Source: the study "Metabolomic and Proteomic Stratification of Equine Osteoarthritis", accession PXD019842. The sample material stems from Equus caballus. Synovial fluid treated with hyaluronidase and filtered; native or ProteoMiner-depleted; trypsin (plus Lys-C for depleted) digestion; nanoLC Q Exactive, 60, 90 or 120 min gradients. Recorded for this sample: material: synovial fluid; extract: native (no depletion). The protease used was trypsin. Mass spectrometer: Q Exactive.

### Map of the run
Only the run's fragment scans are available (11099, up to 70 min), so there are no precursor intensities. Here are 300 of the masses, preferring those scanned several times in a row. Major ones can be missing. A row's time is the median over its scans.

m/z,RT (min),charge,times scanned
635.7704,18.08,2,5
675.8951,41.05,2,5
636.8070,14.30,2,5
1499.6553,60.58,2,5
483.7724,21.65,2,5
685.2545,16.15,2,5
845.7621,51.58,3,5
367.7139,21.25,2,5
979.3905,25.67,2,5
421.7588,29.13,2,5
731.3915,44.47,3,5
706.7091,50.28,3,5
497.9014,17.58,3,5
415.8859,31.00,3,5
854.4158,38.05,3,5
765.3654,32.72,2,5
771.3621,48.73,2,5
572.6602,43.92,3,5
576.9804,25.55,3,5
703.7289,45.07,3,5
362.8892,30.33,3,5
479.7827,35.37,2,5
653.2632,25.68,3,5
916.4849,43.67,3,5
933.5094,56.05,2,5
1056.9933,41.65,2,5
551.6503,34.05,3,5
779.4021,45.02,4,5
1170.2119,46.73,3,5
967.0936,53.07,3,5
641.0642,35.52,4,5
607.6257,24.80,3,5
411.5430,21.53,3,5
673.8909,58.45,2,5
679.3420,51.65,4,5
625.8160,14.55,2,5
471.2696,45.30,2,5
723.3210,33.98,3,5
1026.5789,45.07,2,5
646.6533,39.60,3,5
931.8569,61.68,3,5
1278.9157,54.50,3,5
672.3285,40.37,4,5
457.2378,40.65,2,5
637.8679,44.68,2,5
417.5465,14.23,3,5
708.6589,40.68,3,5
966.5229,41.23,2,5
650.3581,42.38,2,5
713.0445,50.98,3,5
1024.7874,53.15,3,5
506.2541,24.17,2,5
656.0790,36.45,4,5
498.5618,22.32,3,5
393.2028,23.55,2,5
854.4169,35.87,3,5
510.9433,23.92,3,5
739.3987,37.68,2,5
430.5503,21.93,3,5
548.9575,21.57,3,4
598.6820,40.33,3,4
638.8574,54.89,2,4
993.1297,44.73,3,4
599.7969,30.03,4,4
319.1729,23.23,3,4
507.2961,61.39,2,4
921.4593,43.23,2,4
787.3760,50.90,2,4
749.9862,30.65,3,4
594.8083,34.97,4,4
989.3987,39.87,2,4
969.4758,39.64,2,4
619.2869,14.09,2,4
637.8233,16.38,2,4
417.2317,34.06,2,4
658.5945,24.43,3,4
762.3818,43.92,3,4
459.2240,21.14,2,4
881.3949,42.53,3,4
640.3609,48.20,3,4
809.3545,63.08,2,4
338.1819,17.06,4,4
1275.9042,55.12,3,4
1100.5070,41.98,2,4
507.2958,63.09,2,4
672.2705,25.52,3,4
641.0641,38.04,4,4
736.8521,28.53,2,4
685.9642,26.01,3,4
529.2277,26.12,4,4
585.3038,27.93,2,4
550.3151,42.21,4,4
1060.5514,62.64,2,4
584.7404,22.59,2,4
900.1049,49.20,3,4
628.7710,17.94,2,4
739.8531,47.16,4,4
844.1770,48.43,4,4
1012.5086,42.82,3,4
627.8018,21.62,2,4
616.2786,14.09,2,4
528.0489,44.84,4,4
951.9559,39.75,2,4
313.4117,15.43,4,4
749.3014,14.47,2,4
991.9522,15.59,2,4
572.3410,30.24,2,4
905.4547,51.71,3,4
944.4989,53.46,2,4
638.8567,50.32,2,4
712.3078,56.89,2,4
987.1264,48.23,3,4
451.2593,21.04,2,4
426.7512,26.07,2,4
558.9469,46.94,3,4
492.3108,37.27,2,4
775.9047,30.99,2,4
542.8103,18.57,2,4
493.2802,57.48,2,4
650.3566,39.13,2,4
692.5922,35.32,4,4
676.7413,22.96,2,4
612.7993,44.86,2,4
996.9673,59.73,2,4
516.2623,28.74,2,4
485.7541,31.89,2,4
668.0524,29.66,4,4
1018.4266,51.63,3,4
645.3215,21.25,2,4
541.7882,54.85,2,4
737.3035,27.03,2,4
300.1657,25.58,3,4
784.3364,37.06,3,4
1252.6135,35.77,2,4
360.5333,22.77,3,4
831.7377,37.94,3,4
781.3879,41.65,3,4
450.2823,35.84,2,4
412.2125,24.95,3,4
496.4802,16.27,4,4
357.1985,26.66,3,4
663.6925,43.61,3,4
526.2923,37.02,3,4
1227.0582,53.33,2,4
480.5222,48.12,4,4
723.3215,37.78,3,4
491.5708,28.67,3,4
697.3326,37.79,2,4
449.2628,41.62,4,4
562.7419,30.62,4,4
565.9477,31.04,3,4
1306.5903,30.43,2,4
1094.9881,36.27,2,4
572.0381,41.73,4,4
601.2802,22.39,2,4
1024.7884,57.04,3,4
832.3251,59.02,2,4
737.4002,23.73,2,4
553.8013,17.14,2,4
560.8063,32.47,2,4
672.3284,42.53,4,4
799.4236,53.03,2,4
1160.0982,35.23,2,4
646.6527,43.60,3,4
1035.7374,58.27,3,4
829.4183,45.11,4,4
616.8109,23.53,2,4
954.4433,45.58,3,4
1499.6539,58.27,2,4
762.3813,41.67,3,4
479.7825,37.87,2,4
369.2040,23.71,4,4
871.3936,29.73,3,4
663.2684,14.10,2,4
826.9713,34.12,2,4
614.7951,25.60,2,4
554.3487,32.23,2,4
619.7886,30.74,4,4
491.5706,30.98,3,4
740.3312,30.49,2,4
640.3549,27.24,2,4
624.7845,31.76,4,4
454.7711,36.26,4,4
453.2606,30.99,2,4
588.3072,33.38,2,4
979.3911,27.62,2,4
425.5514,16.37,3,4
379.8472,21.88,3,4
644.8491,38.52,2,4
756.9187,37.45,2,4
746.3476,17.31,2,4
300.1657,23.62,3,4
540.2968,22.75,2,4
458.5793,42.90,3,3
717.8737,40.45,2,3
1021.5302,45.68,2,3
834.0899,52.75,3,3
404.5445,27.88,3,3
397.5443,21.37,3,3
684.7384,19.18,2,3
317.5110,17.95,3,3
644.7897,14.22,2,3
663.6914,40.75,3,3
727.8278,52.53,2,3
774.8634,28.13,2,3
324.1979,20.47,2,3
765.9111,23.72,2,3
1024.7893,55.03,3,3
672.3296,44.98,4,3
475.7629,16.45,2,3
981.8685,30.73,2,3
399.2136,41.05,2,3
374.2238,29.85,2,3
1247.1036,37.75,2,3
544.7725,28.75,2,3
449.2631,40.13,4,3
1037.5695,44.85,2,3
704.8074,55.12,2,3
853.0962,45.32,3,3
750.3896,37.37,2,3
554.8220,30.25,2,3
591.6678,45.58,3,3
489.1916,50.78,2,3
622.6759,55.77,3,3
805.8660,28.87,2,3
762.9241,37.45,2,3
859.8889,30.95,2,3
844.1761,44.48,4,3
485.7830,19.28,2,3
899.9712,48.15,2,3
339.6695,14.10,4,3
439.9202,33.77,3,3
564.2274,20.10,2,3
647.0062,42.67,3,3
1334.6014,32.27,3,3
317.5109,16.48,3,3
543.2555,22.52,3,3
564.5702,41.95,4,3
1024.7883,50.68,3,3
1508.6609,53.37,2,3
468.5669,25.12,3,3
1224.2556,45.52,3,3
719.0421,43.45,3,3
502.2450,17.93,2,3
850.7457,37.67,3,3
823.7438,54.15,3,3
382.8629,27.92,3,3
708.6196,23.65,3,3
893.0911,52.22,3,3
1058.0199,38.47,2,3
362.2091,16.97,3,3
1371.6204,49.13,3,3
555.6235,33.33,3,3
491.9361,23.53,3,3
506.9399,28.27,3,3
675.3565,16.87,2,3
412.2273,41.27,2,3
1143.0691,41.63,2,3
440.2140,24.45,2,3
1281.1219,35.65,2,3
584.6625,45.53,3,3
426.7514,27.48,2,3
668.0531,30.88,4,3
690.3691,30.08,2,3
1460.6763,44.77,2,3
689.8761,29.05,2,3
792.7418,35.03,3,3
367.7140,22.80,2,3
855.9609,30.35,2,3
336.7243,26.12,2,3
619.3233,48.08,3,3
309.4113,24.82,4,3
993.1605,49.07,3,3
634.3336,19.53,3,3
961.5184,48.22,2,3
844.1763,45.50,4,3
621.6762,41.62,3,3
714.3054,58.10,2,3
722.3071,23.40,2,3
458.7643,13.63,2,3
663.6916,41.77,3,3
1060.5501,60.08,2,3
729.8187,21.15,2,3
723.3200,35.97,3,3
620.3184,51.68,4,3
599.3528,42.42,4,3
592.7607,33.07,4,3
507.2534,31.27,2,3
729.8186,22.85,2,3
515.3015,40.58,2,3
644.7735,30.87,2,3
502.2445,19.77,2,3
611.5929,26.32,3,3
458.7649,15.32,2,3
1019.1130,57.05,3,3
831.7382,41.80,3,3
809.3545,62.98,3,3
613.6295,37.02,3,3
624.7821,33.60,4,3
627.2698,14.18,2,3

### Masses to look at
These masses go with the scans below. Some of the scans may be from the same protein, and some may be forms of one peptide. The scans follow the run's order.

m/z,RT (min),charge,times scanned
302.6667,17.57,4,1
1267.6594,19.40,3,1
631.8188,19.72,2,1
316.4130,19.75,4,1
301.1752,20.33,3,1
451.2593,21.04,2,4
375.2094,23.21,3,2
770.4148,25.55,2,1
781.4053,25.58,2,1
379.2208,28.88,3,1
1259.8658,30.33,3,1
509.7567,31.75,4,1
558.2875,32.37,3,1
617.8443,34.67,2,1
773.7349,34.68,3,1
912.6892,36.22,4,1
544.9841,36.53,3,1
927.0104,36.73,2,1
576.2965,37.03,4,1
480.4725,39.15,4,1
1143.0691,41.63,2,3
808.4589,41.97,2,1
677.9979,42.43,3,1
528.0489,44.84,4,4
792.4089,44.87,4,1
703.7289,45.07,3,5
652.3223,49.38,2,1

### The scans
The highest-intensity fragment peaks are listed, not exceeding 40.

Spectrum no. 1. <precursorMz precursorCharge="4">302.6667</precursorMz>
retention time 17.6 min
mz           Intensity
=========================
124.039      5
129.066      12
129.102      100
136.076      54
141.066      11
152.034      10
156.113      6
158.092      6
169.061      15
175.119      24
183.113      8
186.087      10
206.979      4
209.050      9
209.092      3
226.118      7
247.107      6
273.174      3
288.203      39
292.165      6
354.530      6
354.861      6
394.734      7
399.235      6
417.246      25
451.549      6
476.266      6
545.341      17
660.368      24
Fragment annotation:
b2: 129.066
imm(Y): 136.076
y1-NH3: 158.092
y1: 175.119
internal-GQ: 186.087
y4++: 273.174
y2: 288.203
internal-YK: 292.165
y6++: 394.734
y3-H2O: 399.235
y3: 417.246
y7++: 476.266
y4: 545.341
y5: 660.368
ID: AGQYKDKELR
Confidence: 99%
Not ruled out: none close

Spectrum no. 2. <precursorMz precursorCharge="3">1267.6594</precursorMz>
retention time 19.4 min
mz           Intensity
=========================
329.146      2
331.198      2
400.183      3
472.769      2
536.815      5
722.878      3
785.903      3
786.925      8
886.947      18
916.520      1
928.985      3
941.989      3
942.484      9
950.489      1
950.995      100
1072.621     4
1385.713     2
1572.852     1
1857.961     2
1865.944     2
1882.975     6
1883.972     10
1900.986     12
Fragment annotation:
y17-H2O++: 941.989
y17-NH3++: 942.484
y17++: 950.995
b19-H2O: 1882.975
b19-NH3: 1883.972
b19: 1900.986
ID: VAASGLNTLLEGDGQFTLLAPTNEAFEKIPAETLNR
Confidence: 60%
Not ruled out: none close

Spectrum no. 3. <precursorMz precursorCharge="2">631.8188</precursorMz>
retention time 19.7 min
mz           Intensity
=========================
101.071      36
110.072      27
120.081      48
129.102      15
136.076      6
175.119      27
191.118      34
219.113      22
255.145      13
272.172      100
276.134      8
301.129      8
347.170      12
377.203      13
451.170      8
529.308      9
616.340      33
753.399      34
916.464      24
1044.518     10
Fragment annotation:
imm(Q): 101.071
imm(H): 110.072
imm(F): 120.081
imm(Y): 136.076
y1: 175.119
a2: 191.118
b2: 219.113
y2-NH3: 255.145
y2: 272.172
internal-FQ: 276.134
internal-YH: 301.129
b3: 347.170
y6++: 377.203
y4: 529.308
y5: 616.340
y6: 753.399
y7: 916.464
y8: 1044.518
ID: AFQYHSKEPR
Confidence: 99%
Not ruled out: none close

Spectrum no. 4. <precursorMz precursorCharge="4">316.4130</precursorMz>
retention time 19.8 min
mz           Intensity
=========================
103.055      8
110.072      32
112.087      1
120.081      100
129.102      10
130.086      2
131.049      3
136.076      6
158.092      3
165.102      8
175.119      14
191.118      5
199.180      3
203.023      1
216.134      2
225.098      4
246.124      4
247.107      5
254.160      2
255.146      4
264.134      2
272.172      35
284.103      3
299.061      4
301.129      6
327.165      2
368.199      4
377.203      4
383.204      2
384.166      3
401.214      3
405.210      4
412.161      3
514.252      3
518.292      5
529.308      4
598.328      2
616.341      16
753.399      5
The same neutral mass as scan 3, in a different charge state and at about the same time. The peaks in common include scan 3's y1, y2, y4, y5, y6 and y6++.
Fragment annotation:
imm(H): 110.072
imm(R-NH3): 112.087
imm(F): 120.081
imm(Y): 136.076
y1-NH3: 158.092
y1: 175.119
a2: 191.118
internal-SK: 216.134
internal-HS: 225.098
y2-H2O: 254.160
y2-NH3: 255.146
y2: 272.172
internal-YH: 301.129
y6-H2O++: 368.199
y6++: 377.203
y3-H2O: 383.204
y3: 401.214
y8-NH3++: 514.252
y4: 529.308
y5-H2O: 598.328
y5: 616.341
y6: 753.399
ID: AFQYHSKEPR
Confidence: 99%
Not ruled out: none close

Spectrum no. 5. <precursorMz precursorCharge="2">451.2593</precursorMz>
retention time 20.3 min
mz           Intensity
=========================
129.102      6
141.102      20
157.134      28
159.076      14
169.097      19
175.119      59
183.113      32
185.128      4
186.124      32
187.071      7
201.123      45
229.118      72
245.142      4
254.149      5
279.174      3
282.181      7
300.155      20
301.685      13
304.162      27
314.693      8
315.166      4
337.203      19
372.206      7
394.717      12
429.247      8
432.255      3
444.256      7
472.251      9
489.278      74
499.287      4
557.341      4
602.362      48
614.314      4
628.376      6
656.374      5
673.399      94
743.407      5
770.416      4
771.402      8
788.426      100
Fragment annotation:
internal-DA-CO: 159.076
y1: 175.119
internal-DA: 187.071
a2: 201.123
b2: 229.118
b3: 300.155
y5++: 301.685
y2: 304.162
internal-DAK: 315.166
y6++: 337.203
y7++: 394.717
b5: 499.287
y5: 602.362
y6-NH3: 656.374
y6: 673.399
y7-H2O: 770.416
y7-NH3: 771.402
y7: 788.426
ID: LDAKAVER
Confidence: 99%
Not ruled out: none close

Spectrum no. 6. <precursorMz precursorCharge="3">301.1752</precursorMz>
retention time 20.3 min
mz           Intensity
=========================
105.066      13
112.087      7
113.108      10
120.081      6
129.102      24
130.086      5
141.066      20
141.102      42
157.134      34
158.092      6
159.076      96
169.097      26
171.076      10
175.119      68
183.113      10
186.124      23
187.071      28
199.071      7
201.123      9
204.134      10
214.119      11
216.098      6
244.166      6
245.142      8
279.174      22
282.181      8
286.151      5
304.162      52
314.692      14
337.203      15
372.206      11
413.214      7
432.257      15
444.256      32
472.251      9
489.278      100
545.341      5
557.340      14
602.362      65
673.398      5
The same neutral mass as scan 5, in a different charge state and at about the same time. The peaks in common include that scan's y1, y2, y5, y6 and y6++.
Fragment annotation:
imm(R-NH3): 112.087
y1-NH3: 158.092
y1: 175.119
a2: 201.123
y2-H2O: 286.151
y2: 304.162
y6++: 337.203
y5: 602.362
y6: 673.398
ID: LDAKAVER
Confidence: 90%
Not ruled out: none close

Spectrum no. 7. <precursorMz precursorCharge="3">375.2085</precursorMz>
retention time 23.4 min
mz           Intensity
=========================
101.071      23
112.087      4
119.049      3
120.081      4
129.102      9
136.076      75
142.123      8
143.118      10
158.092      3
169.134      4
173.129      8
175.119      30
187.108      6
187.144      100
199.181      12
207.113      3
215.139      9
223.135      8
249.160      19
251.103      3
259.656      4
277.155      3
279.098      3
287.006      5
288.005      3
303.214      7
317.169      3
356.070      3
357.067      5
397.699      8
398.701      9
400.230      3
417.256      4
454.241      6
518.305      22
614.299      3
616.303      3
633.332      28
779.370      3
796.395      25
Fragment annotation:
imm(R-NH3): 112.087
imm(Y): 136.076
y1-NH3: 158.092
y1: 175.119
a2: 187.144
b2: 215.139
internal-IY-CO: 249.160
internal-YD-CO: 251.103
y4++: 259.656
internal-IY: 277.155
internal-YD: 279.098
y2: 303.214
y5++: 317.169
y6++: 398.701
y3-NH3: 400.230
y3: 417.256
y4: 518.305
y5-NH3: 616.303
y5: 633.332
y6-NH3: 779.370
y6: 796.395
ID: TLIYDTNKR
Confidence: 99%
Not ruled out: none close

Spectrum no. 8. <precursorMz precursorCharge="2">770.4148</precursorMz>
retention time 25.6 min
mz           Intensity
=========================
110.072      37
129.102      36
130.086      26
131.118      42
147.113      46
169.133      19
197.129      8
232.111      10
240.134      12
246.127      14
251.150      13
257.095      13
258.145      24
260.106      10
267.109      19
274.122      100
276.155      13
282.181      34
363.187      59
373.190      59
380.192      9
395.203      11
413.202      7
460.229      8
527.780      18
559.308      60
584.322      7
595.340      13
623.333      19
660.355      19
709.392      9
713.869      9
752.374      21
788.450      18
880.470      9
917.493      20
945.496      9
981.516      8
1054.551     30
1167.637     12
Fragment annotation:
imm(H): 110.072
y1-H2O: 129.102
y1-NH3: 130.086
y1: 147.113
internal-PV-CO: 169.133
internal-PV: 197.129
internal-C[Carbamidomethyl]V-CO: 232.111
a2: 246.127
internal-LH: 251.150
y2-H2O: 258.145
internal-C[Carbamidomethyl]V: 260.106
internal-HE: 267.109
b2: 274.122
y2: 276.155
y3: 363.187
b3: 373.190
internal-LHE: 380.192
internal-HEK: 395.203
internal-PVSE: 413.202
y9++: 527.780
y5: 559.308
y10++: 584.322
a5: 595.340
b5: 623.333
y6: 660.355
y12++: 713.869
b6: 752.374
y7: 788.450
b7: 880.470
y8: 917.493
b8: 981.516
y9: 1054.551
y10: 1167.637
ID: LC[Carbamidomethyl]VLHEKTPVSEK
Confidence: 99%
Not ruled out: none close

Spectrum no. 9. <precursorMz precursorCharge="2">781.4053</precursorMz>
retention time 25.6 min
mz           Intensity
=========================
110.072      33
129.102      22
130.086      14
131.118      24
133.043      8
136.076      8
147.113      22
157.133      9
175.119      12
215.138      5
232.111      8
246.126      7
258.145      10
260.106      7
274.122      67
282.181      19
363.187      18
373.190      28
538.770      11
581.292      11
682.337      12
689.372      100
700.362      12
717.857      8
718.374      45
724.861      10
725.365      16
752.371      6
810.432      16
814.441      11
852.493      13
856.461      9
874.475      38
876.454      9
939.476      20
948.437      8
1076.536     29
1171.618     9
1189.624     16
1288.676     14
Against scan 8, this peptide measures about 21.98 Da heavier. Shared peaks include scan 8's b2, b3, b6 and y1. Moved by the same mass: that scan's y5 to 581.292, y6 to 682.337, y7 to 810.432, y8 to 939.476, y9 to 1076.536.
Fragment annotation:
imm(H): 110.072
y1-H2O: 129.102
y1-NH3: 130.086
imm(C(cam)): 133.043
y1: 147.113
internal-C[Carbamidomethyl]V-CO: 232.111
a2: 246.126
internal-EK: 258.145
internal-C[Carbamidomethyl]V: 260.106
b2: 274.122
b3: 373.190
y9++: 538.770
y5: 581.292
y6: 682.337
y12++: 724.861
y12++ 13C: 725.365
b6: 752.371
y7: 810.432
y8: 939.476
y9: 1076.536
y10-H2O: 1171.618
y10: 1189.624
y11: 1288.676
ID: LC[Carbamidomethyl]VLHEKTPVSEK with a sodium ion in place of a proton (+21.982 Da); the site is not settled
Confidence: 90%
Not ruled out: none close

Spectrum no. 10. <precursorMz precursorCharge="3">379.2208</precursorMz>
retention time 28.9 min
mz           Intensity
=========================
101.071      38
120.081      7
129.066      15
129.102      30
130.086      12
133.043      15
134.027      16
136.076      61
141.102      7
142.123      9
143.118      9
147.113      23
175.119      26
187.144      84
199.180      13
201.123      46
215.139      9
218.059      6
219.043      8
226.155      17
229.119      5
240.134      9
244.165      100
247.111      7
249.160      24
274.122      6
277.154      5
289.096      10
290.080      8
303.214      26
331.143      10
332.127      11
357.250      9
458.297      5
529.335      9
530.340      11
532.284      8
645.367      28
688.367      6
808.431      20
Fragment annotation:
imm(Y): 136.076
y1: 175.119
a2: 187.144
b2: 215.139
y2: 303.214
y4: 530.340
y5: 645.367
y6: 808.431
ID: TLIYDLNKR
Confidence: 75%
Not ruled out: none close

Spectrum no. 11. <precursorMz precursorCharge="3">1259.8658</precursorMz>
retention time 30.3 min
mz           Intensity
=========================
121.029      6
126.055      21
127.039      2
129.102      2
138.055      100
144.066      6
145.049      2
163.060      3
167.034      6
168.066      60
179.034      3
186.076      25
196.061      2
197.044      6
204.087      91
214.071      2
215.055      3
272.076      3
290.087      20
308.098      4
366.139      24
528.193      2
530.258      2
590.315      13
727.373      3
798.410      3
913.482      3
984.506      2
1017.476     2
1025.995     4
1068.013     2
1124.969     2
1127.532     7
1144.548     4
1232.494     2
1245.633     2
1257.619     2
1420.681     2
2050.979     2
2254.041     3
Fragment annotation:
y1-H2O: 129.102
oxonium HexNAc fragment: 138.055
oxonium HexNAc fragment: 144.066
oxonium HexNAc-2H2O: 168.066
oxonium HexNAc-H2O: 186.076
oxonium HexNAc: 204.087
oxonium NeuGc-H2O: 290.087
oxonium NeuGc: 308.098
oxonium HexHexNAc: 366.139
oxonium Hex2HexNAc: 528.193
b5: 530.258
y6: 590.315
y7: 727.373
y8: 798.410
y10: 984.506
Y0++: 1025.995
y11-NH3: 1127.532
y11: 1144.548
y12: 1257.619
y13: 1420.681
Y0: 2050.979
Y1: 2254.041
ID: SSLN[Glycan:HexNAc3Hex5NeuGc1]QTYIC[Carbamidomethyl]SVAHPASSTK
Confidence: 90%
Not ruled out: none close

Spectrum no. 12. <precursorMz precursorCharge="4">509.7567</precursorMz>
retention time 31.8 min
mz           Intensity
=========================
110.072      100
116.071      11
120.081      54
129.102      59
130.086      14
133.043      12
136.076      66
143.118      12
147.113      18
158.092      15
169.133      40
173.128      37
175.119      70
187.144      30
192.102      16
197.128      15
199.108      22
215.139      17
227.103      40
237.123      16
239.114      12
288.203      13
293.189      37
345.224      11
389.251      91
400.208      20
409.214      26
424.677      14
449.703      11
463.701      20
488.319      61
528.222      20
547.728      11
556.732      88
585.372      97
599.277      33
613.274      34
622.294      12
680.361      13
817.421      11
Fragment annotation:
imm(H): 110.072
imm(C(cam)): 133.043
imm(Y): 136.076
y1-NH3: 158.092
internal-PV-CO: 169.133
y1: 175.119
internal-TL-CO: 187.144
internal-PV: 197.128
internal-PE-CO: 199.108
internal-TL: 215.139
internal-PE: 227.103
a2: 237.123
y2: 288.203
y5++: 293.189
y3: 389.251
b7++: 463.701
y4: 488.319
b8++: 528.222
b9-H2O++: 547.728
b9++: 556.732
y5: 585.372
b10++: 613.274
ID: YTC[Carbamidomethyl]HVQHEGLPEPVTLR
Confidence: 99%
Not ruled out: none close

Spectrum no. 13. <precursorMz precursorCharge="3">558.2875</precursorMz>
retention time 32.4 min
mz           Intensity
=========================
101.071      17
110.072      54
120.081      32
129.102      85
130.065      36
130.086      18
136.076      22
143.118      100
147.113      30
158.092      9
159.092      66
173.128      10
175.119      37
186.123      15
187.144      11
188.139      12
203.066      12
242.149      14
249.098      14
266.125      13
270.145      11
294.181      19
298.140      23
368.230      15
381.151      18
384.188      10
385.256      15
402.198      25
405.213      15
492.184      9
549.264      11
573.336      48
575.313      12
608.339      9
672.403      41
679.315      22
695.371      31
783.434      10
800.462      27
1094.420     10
Fragment annotation:
imm(Q): 101.071
imm(H): 110.072
imm(F): 120.081
y1-H2O: 129.102
y1-NH3: 130.086
y1: 147.113
imm(W): 159.092
b2: 242.149
y2: 294.181
internal-SGKE: 402.198
y3-H2O: 405.213
y5: 608.339
b5: 679.315
y6: 695.371
ID: IQH[Carbamidomethyl]QDWLSGKEFK
Confidence: 30%
Not ruled out: IQHQD[Carbamidomethyl]WLSGKEFK (5%)

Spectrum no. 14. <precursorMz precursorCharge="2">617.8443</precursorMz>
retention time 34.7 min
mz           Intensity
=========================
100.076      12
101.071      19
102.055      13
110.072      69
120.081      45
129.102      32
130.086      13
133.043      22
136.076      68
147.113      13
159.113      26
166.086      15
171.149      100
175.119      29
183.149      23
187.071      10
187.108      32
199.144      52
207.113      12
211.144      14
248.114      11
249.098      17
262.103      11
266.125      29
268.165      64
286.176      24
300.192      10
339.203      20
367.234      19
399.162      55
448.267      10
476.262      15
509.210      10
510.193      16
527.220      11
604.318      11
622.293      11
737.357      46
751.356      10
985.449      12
Fragment annotation:
imm(Q): 101.071
imm(H): 110.072
internal-VS-CO: 159.113
a2: 171.149
internal-LP-CO: 183.149
internal-VS: 187.108
b2: 199.144
internal-LP: 211.144
y2: 262.103
internal-QH: 266.125
b3-H2O: 268.165
b3: 286.176
internal-SVL: 300.192
internal-PIQ: 339.203
b4-H2O: 367.234
y3: 399.162
internal-PIQH: 476.262
y4-H2O: 509.210
y4-NH3: 510.193
y4: 527.220
internal-PIQHQ: 604.318
y5-H2O: 622.293
y6: 737.357
ID: VVSVLPIQHQD
Confidence: 99%
Not ruled out: none close

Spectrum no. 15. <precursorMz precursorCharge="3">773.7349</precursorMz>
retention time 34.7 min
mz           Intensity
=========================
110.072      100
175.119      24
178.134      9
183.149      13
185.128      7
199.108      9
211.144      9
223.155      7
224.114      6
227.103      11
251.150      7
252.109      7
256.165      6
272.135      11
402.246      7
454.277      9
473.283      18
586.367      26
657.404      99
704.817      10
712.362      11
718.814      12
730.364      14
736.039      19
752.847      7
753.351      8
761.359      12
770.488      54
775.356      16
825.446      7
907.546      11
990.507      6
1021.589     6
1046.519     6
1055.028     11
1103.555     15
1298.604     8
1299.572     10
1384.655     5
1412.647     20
Fragment annotation:
imm(H): 110.072
y1: 175.119
a2: 183.149
internal-LA: 185.128
internal-PE-CO: 199.108
b2: 211.144
internal-HL-CO: 223.155
internal-NH-CO: 224.114
internal-PE: 227.103
internal-HL: 251.150
internal-NH: 252.109
internal-ALA: 256.165
y2-NH3: 272.135
y3: 402.246
y8++: 454.277
y4: 473.283
y5: 586.367
y6: 657.404
b6: 712.362
y19+++: 736.039
y7: 770.488
b13++: 775.356
b7: 825.446
y8: 907.546
y17++: 990.507
y9: 1021.589
y18-NH3++: 1046.519
y18++: 1055.028
y19++: 1103.555
b11: 1298.604
a12: 1384.655
b12: 1412.647
ID: LPESERLPC[Carbamidomethyl]SENHLALALNR
Confidence: 99%
Not ruled out: none close

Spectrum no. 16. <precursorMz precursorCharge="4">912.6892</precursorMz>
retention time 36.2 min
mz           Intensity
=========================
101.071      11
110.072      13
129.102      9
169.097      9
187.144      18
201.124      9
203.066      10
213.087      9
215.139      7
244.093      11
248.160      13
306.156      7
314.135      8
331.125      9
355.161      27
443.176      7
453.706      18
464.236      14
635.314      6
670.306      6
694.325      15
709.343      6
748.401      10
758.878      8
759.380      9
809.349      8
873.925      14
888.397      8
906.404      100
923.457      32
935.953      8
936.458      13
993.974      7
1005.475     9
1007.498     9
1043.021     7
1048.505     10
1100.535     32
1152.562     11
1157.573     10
Fragment annotation:
imm(Q): 101.071
imm(H): 110.072
y1-H2O: 129.102
internal-PA: 169.097
a2: 187.144
internal-LS: 201.124
internal-SD: 203.066
internal-DP: 213.087
b2: 215.139
internal-QN[Deamidated]: 244.093
y2: 248.160
internal-PAH: 306.156
internal-PDT: 314.135
internal-SDQ: 331.125
internal-PAAD: 355.161
internal-PDTE: 443.176
y8++: 453.706
y4: 464.236
b6: 635.314
y6: 694.325
b7: 748.401
y7: 809.349
b16++: 873.925
y8-H2O: 888.397
y8: 906.404
b17++: 923.457
y9: 1005.475
b19++: 1007.498
b20++: 1043.021
b10: 1048.505
b21++: 1100.535
ID: TLDPAHLGQN[Deamidated]GVQREEVPAADLSDQVPDTESETK
Confidence: 85%
Not ruled out: none close

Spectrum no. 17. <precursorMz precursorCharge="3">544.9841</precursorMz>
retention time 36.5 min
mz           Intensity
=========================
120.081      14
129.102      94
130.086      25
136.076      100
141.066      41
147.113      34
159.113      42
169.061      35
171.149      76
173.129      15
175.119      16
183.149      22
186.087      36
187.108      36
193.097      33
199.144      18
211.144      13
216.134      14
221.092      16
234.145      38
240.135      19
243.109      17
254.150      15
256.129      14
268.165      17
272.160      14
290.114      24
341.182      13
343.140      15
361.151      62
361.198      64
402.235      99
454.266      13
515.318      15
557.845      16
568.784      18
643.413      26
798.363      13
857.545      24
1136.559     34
Fragment annotation:
y1-H2O: 129.102
y1-NH3: 130.086
imm(Y): 136.076
y1: 147.113
b2-NH3: 169.061
b2: 186.087
y2-H2O: 216.134
y2: 234.145
b3: 243.109
internal-LGT-H2O: 254.150
internal-PAS: 256.129
internal-LGT: 272.160
y4: 402.235
y5: 515.318
y11++: 557.845
y6: 643.413
y8: 857.545
ID: ANGYLGTVTIKIPASK
Confidence: 99%
Not ruled out: none close

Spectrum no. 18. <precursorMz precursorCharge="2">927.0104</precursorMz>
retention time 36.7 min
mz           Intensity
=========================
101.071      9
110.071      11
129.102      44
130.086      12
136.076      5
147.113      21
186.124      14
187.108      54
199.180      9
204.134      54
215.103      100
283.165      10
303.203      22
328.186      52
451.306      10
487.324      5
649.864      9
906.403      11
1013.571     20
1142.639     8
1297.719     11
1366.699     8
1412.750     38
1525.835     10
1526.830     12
Fragment annotation:
imm(Q): 101.071
y1-H2O: 129.102
y1-NH3: 130.086
y1: 147.113
y2-H2O: 186.124
a2: 187.108
y2: 204.134
b2: 215.103
y3: 303.203
b3: 328.186
y5: 487.324
y10: 1013.571
y13: 1297.719
b13: 1366.699
y14: 1412.750
y15: 1525.835
y15 13C: 1526.830
ID: DVLLN[Deamidated]GVQPSRADALVGK
Confidence: 95%
Not ruled out: none close

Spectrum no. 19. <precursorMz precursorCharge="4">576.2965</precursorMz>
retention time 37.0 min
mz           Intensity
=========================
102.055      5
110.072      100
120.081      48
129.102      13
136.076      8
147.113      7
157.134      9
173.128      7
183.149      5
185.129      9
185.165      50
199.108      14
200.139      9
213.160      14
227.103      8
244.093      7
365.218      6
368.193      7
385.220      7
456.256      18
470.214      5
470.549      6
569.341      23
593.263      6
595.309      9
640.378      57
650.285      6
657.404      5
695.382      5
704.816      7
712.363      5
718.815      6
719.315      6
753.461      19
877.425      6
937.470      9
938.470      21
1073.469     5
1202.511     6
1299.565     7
Fragment annotation:
imm(E): 102.055
imm(H): 110.072
internal-LA-CO: 157.134
a2: 183.149
internal-LA: 185.129
internal-PE-CO: 199.108
internal-PE: 227.103
internal-EN: 244.093
y3-NH3: 368.193
y3: 385.220
y4: 456.256
y5: 569.341
y6: 640.378
b6: 712.363
y7: 753.461
y16++: 938.470
ID: LPESERLPC[Carbamidomethyl]SENHLALALN[Ammonia-loss]R
Confidence: 40%
Not ruled out: none close

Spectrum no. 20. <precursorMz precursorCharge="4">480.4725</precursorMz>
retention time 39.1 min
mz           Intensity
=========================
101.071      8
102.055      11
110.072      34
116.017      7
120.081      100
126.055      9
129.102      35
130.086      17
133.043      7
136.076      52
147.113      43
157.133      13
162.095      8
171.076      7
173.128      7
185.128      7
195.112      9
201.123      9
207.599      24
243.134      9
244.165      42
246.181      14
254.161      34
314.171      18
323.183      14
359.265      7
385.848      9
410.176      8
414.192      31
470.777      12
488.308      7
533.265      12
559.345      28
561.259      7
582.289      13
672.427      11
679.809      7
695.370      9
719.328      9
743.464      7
Fragment annotation:
imm(E): 102.055
imm(F): 120.081
y1-H2O: 129.102
y1-NH3: 130.086
imm(C(cam)): 133.043
imm(Y): 136.076
y1: 147.113
internal-AL-CO: 157.133
internal-AL: 185.128
b3++: 207.599
y2: 244.165
b2: 254.161
b3: 414.192
a4: 533.265
b4: 561.259
y12++: 679.809
b6: 719.328
ID: RPC[Carbamidomethyl]FSALELDEGYVPK and a calcium ion in place of two protons (+37.947 Da), position not fixed by the fragments
Confidence: 40%
Not ruled out: none close

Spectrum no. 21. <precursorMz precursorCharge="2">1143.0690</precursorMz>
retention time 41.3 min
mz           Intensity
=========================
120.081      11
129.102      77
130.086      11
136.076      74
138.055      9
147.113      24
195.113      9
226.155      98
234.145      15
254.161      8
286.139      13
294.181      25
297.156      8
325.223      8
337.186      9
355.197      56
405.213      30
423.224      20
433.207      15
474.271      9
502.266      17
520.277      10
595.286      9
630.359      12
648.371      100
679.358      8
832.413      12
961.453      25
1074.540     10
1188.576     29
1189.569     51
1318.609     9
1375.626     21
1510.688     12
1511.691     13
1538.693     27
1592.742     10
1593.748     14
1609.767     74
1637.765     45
Fragment annotation:
imm(F): 120.081
y1-H2O: 129.102
y1-NH3: 130.086
imm(Y): 136.076
y1: 147.113
internal-PK: 226.155
b2: 254.161
y2: 294.181
internal-VPK: 325.223
internal-PKE-H2O: 337.186
internal-PKE: 355.197
y3-H2O: 405.213
y3: 423.224
internal-PKEF: 502.266
b10++: 595.286
y5-H2O: 630.359
y5: 648.371
b7: 832.413
b8: 961.453
b9: 1074.540
b10: 1189.569
b11: 1318.609
b12: 1375.626
b13: 1538.693
a14: 1609.767
b14: 1637.765
ID: RPC[Carbamidomethyl]FSALELDEGYVPKEFK
Confidence: 99%
Not ruled out: none close

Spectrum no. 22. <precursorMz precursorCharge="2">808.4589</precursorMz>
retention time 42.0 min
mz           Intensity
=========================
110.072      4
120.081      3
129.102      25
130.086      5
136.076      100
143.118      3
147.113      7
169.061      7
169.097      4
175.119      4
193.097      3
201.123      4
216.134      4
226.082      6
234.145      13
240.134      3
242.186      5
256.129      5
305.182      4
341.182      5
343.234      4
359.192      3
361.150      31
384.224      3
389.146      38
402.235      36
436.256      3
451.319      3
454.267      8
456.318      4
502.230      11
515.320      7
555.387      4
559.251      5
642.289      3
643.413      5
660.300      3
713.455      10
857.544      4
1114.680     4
Relative to scan 17, the neutral mass is about 17.03 Da lighter. Recurring here: that scan's y1, y2, y4, y5, y6 and y8. Moved by the same mass: scan 17's b2 to 169.061, b3 to 226.082.
Fragment annotation:
y1-H2O: 129.102
y1-NH3: 130.086
imm(Y): 136.076
y1: 147.113
b2: 169.061
internal-PA: 169.097
internal-TV: 201.123
y2-H2O: 216.134
b3: 226.082
y2: 234.145
internal-IK: 242.186
internal-PAS: 256.129
y3: 305.182
internal-TIK: 343.234
internal-GTVT: 359.192
a4: 361.150
y4-H2O: 384.224
b4: 389.146
y4: 402.235
internal-TIKI: 456.318
b5: 502.230
y5: 515.320
b6: 559.251
b7-H2O: 642.289
y6: 643.413
b7: 660.300
y8: 857.544
y11: 1114.680
ID: AN[Ammonia-loss]GYLGTVTIKIPASK
Confidence: 75%
Not ruled out: none close

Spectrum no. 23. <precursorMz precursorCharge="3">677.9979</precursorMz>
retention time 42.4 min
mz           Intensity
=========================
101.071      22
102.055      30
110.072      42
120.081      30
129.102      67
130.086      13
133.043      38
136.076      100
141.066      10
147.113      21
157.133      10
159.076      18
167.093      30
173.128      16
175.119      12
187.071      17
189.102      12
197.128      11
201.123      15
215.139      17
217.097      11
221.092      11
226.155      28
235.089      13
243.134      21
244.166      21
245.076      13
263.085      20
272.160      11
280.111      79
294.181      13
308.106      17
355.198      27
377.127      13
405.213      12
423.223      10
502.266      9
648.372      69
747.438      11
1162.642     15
Against scan 21, the neutral mass is about 253.15 Da lighter. Recurring here: that scan's y1, y2, y3 and y5.
Fragment annotation:
imm(E): 102.055
imm(F): 120.081
y1-H2O: 129.102
y1-NH3: 130.086
a1: 133.043
imm(Y): 136.076
internal-SA-H2O: 141.066
y1: 147.113
internal-SA: 159.076
internal-EG: 187.071
internal-VP: 197.128
internal-LE-CO: 215.139
internal-GY: 221.092
internal-PK: 226.155
internal-LE: 243.134
internal-DE: 245.076
internal-SAL: 272.160
a2: 280.111
y2: 294.181
b2: 308.106
internal-PKE: 355.198
b3-H2O: 377.127
y3-H2O: 405.213
y3: 423.223
internal-PKEF: 502.266
y5: 648.372
y6: 747.438
ID: C[Carbamidomethyl]FSALELDEGYVPKEFK
Confidence: 90%
Not ruled out: none close

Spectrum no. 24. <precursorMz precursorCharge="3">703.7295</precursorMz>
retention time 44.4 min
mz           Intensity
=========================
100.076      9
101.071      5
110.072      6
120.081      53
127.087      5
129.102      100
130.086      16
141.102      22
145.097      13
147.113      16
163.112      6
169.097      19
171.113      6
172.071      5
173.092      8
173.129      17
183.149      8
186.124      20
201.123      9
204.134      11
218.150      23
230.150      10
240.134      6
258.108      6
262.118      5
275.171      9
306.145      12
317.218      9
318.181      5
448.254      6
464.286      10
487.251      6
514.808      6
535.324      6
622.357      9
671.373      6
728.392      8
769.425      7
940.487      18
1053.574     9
Fragment annotation:
a1: 101.071
imm(F): 120.081
y1-H2O: 129.102
y1-NH3: 130.086
y1: 147.113
y2-NH3: 201.123
y2: 218.150
internal-FSA: 306.145
y3: 317.218
internal-AFV: 318.181
y4: 464.286
b4: 487.251
y5: 535.324
y6: 622.357
b6: 728.392
y7: 769.425
y9: 940.487
y10: 1053.574
ID: [Carbamidomethyl]-ATKEQLKTVLGNFSAFVAK
Confidence: 30%
Not ruled out: ATK[Carbamidomethyl]EQLKTVLGNFSAFVAK (25%); ATKE[Carbamidomethyl]QLKTVLGNFSAFVAK (15%)

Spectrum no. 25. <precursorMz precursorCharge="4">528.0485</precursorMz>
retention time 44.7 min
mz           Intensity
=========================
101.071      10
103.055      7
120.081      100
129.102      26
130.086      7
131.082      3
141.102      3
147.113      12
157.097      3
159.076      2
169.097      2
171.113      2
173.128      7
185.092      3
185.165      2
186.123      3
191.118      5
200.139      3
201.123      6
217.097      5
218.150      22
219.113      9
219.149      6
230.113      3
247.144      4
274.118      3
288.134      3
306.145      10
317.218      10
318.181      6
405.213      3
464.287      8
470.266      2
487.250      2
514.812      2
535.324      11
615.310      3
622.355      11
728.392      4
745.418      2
Fragment annotation:
a1: 101.071
imm(F): 120.081
y1-H2O: 129.102
y1-NH3: 130.086
internal-SA-CO: 131.082
y1: 147.113
internal-SA: 159.076
internal-LG: 171.113
internal-AF-CO: 191.118
y2-H2O: 200.139
y2-NH3: 201.123
y2: 218.150
internal-AF: 219.113
internal-FV-CO: 219.149
b2: 230.113
internal-FV: 247.144
internal-FSA-H2O: 288.134
internal-FSA: 306.145
y3: 317.218
internal-AFV: 318.181
internal-SAFV: 405.213
y4: 464.287
b8-H2O++: 470.266
b4: 487.250
y5: 535.324
b5: 615.310
y6: 622.355
b6: 728.392
ID: [Carbamidomethyl]-ATKEQLKTVLGNFSAFVAK
Confidence: 70%
Not ruled out: none close

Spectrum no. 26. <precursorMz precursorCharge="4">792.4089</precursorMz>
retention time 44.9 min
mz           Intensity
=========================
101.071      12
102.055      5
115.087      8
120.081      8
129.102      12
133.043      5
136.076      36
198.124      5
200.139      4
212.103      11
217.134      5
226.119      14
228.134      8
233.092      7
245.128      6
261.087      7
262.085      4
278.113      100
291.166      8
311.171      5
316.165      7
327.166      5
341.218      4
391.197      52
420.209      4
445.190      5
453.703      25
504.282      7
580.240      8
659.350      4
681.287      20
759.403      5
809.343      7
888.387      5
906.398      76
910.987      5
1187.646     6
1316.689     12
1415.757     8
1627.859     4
Fragment annotation:
imm(Q): 101.071
imm(E): 102.055
imm(F): 120.081
y1-H2O: 129.102
imm(C(cam)): 133.043
imm(Y): 136.076
internal-PQ-CO: 198.124
internal-NI-CO: 200.139
internal-FP-CO: 217.134
internal-PQ: 226.119
internal-NI: 228.134
internal-FP: 245.128
b2-NH3: 261.087
internal-TC[Carbamidomethyl]: 262.085
b2: 278.113
y3: 291.166
internal-PFA: 316.165
internal-PQT: 327.166
internal-NIL: 341.218
b3: 391.197
y4: 420.209
y8-NH3++: 445.190
y8++: 453.703
b4: 504.282
y5: 580.240
y6: 681.287
internal-PEKEKF: 759.403
y7: 809.343
y8-H2O: 888.387
y8: 906.398
ID: YNILPEKEKFPFALEVQTLPQTC[Carbamidomethyl]EGSK
Confidence: 90%
Not ruled out: none close

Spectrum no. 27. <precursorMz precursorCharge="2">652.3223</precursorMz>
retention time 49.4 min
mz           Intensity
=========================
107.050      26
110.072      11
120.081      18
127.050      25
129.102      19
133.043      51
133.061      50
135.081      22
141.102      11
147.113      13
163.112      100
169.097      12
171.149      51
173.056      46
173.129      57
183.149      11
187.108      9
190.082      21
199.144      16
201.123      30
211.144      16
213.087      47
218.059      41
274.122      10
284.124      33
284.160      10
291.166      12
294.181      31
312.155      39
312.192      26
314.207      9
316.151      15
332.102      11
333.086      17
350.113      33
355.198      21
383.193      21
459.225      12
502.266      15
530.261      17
Fragment annotation:
imm(F): 120.081
imm(C(cam)): 133.043
y1: 133.061
a2: 141.102
b2: 169.097
y2-NH3: 173.056
y2: 190.082
b3: 284.124
internal-PLT-H2O: 294.181
internal-PDV: 312.155
internal-PLT: 312.192
y3-H2O: 332.102
y3-NH3: 333.086
y3: 350.113
a4: 355.198
b4: 383.193
internal-PDVF: 459.225
a5: 502.266
b5: 530.261
ID: APDVFPLTIC[Carbamidomethyl]GN
Confidence: 99%
Not ruled out: none close

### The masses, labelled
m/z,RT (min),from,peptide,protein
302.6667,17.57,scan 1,AGQYKDKELR,Complement C3 (A0A9L0RG95)
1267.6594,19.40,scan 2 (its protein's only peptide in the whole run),VAASGLNTLLEGDGQFTLLAPTNEAFEKIPAETLNR (uncertain),"TGFBI, if the peptide is right (rests on one peptide)"
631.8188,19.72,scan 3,AFQYHSKEPR,PLG
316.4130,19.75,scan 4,AFQYHSKEPR,PLG
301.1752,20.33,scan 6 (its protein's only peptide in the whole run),LDAKAVER,CDADC1 (rests on one peptide)
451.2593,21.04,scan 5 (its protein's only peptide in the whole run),LDAKAVER,CDADC1 (rests on one peptide)
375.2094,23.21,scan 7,TLIYDTNKR,a variant or close relative of IGL
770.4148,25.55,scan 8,LC[Carbamidomethyl]VLHEKTPVSEK,ALB
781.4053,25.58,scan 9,LC[Carbamidomethyl]VLHEKTPVSEK with a sodium ion in place of a proton (+21.982 Da); the site is not settled,ALB
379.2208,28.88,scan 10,TLIYDLNKR (uncertain),-
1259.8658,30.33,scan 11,SSLN[Glycan:HexNAc3Hex5NeuGc1]QTYIC[Carbamidomethyl]SVAHPASSTK,IGHM
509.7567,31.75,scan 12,YTC[Carbamidomethyl]HVQHEGLPEPVTLR,a variant or close relative of MHC class I antigen (Q38RB6)
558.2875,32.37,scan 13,IQH[Carbamidomethyl]QDWLSGKEFK (only a guess),"IGHM, if the peptide is right"
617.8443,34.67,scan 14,VVSVLPIQHQD,IGHM
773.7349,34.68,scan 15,LPESERLPC[Carbamidomethyl]SENHLALALNR,ALB
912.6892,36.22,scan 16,TLDPAHLGQN[Deamidated]GVQREEVPAADLSDQVPDTESETK,a variant or close relative of Complement C3 (A0A9L0RG95)
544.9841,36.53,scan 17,ANGYLGTVTIKIPASK,Complement C3 (A0A9L0RG95)
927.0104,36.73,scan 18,DVLLN[Deamidated]GVQPSRADALVGK,Complement C3 (A0A9L0RG95)
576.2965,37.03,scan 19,LPESERLPC[Carbamidomethyl]SENHLALALN[Ammonia-loss]R (only a guess),"ALB, if the peptide is right"
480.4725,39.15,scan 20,"RPC[Carbamidomethyl]FSALELDEGYVPK plus a calcium ion in place of two protons (+37.947 Da), site not determined (only a guess)","ALB, if the peptide is right"
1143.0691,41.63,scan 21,RPC[Carbamidomethyl]FSALELDEGYVPKEFK,ALB
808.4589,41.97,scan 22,AN[Ammonia-loss]GYLGTVTIKIPASK (uncertain),"Complement C3 (A0A9L0RG95), if the peptide is right"
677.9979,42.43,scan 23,C[Carbamidomethyl]FSALELDEGYVPKEFK,ALB
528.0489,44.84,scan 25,[Carbamidomethyl]-ATKEQLKTVLGNFSAFVAK (uncertain),"ALB, if the peptide is right"
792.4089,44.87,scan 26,YNILPEKEKFPFALEVQTLPQTC[Carbamidomethyl]EGSK,A2M
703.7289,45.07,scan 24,[Carbamidomethyl]-ATKEQLKTVLGNFSAFVAK (only a guess),"ALB, if the peptide is right"
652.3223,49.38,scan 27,APDVFPLTIC[Carbamidomethyl]GN,IGHM

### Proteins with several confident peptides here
- Scans 1, 16, 17 and 18: 4 peptides of Complement C3 (C3, A0A9L0RG95) or of its close relatives. Scan 22 may belong here too.
- Scans 8, 9, 15, 21 and 23: 4 peptides of Albumin (ALB, P35747). These scans cover residues 463-495 and 508-526 of its 607 residues. Scans 19, 20, 24 and 25 may belong here too.
- Scans 11, 14 and 27: 3 peptides of Immunoglobulin heavy constant mu (IGHM, H9GZQ9). These scans cover residues 135-146, 203-221 and 309-319 of its 525 residues. Scan 13 may belong here too.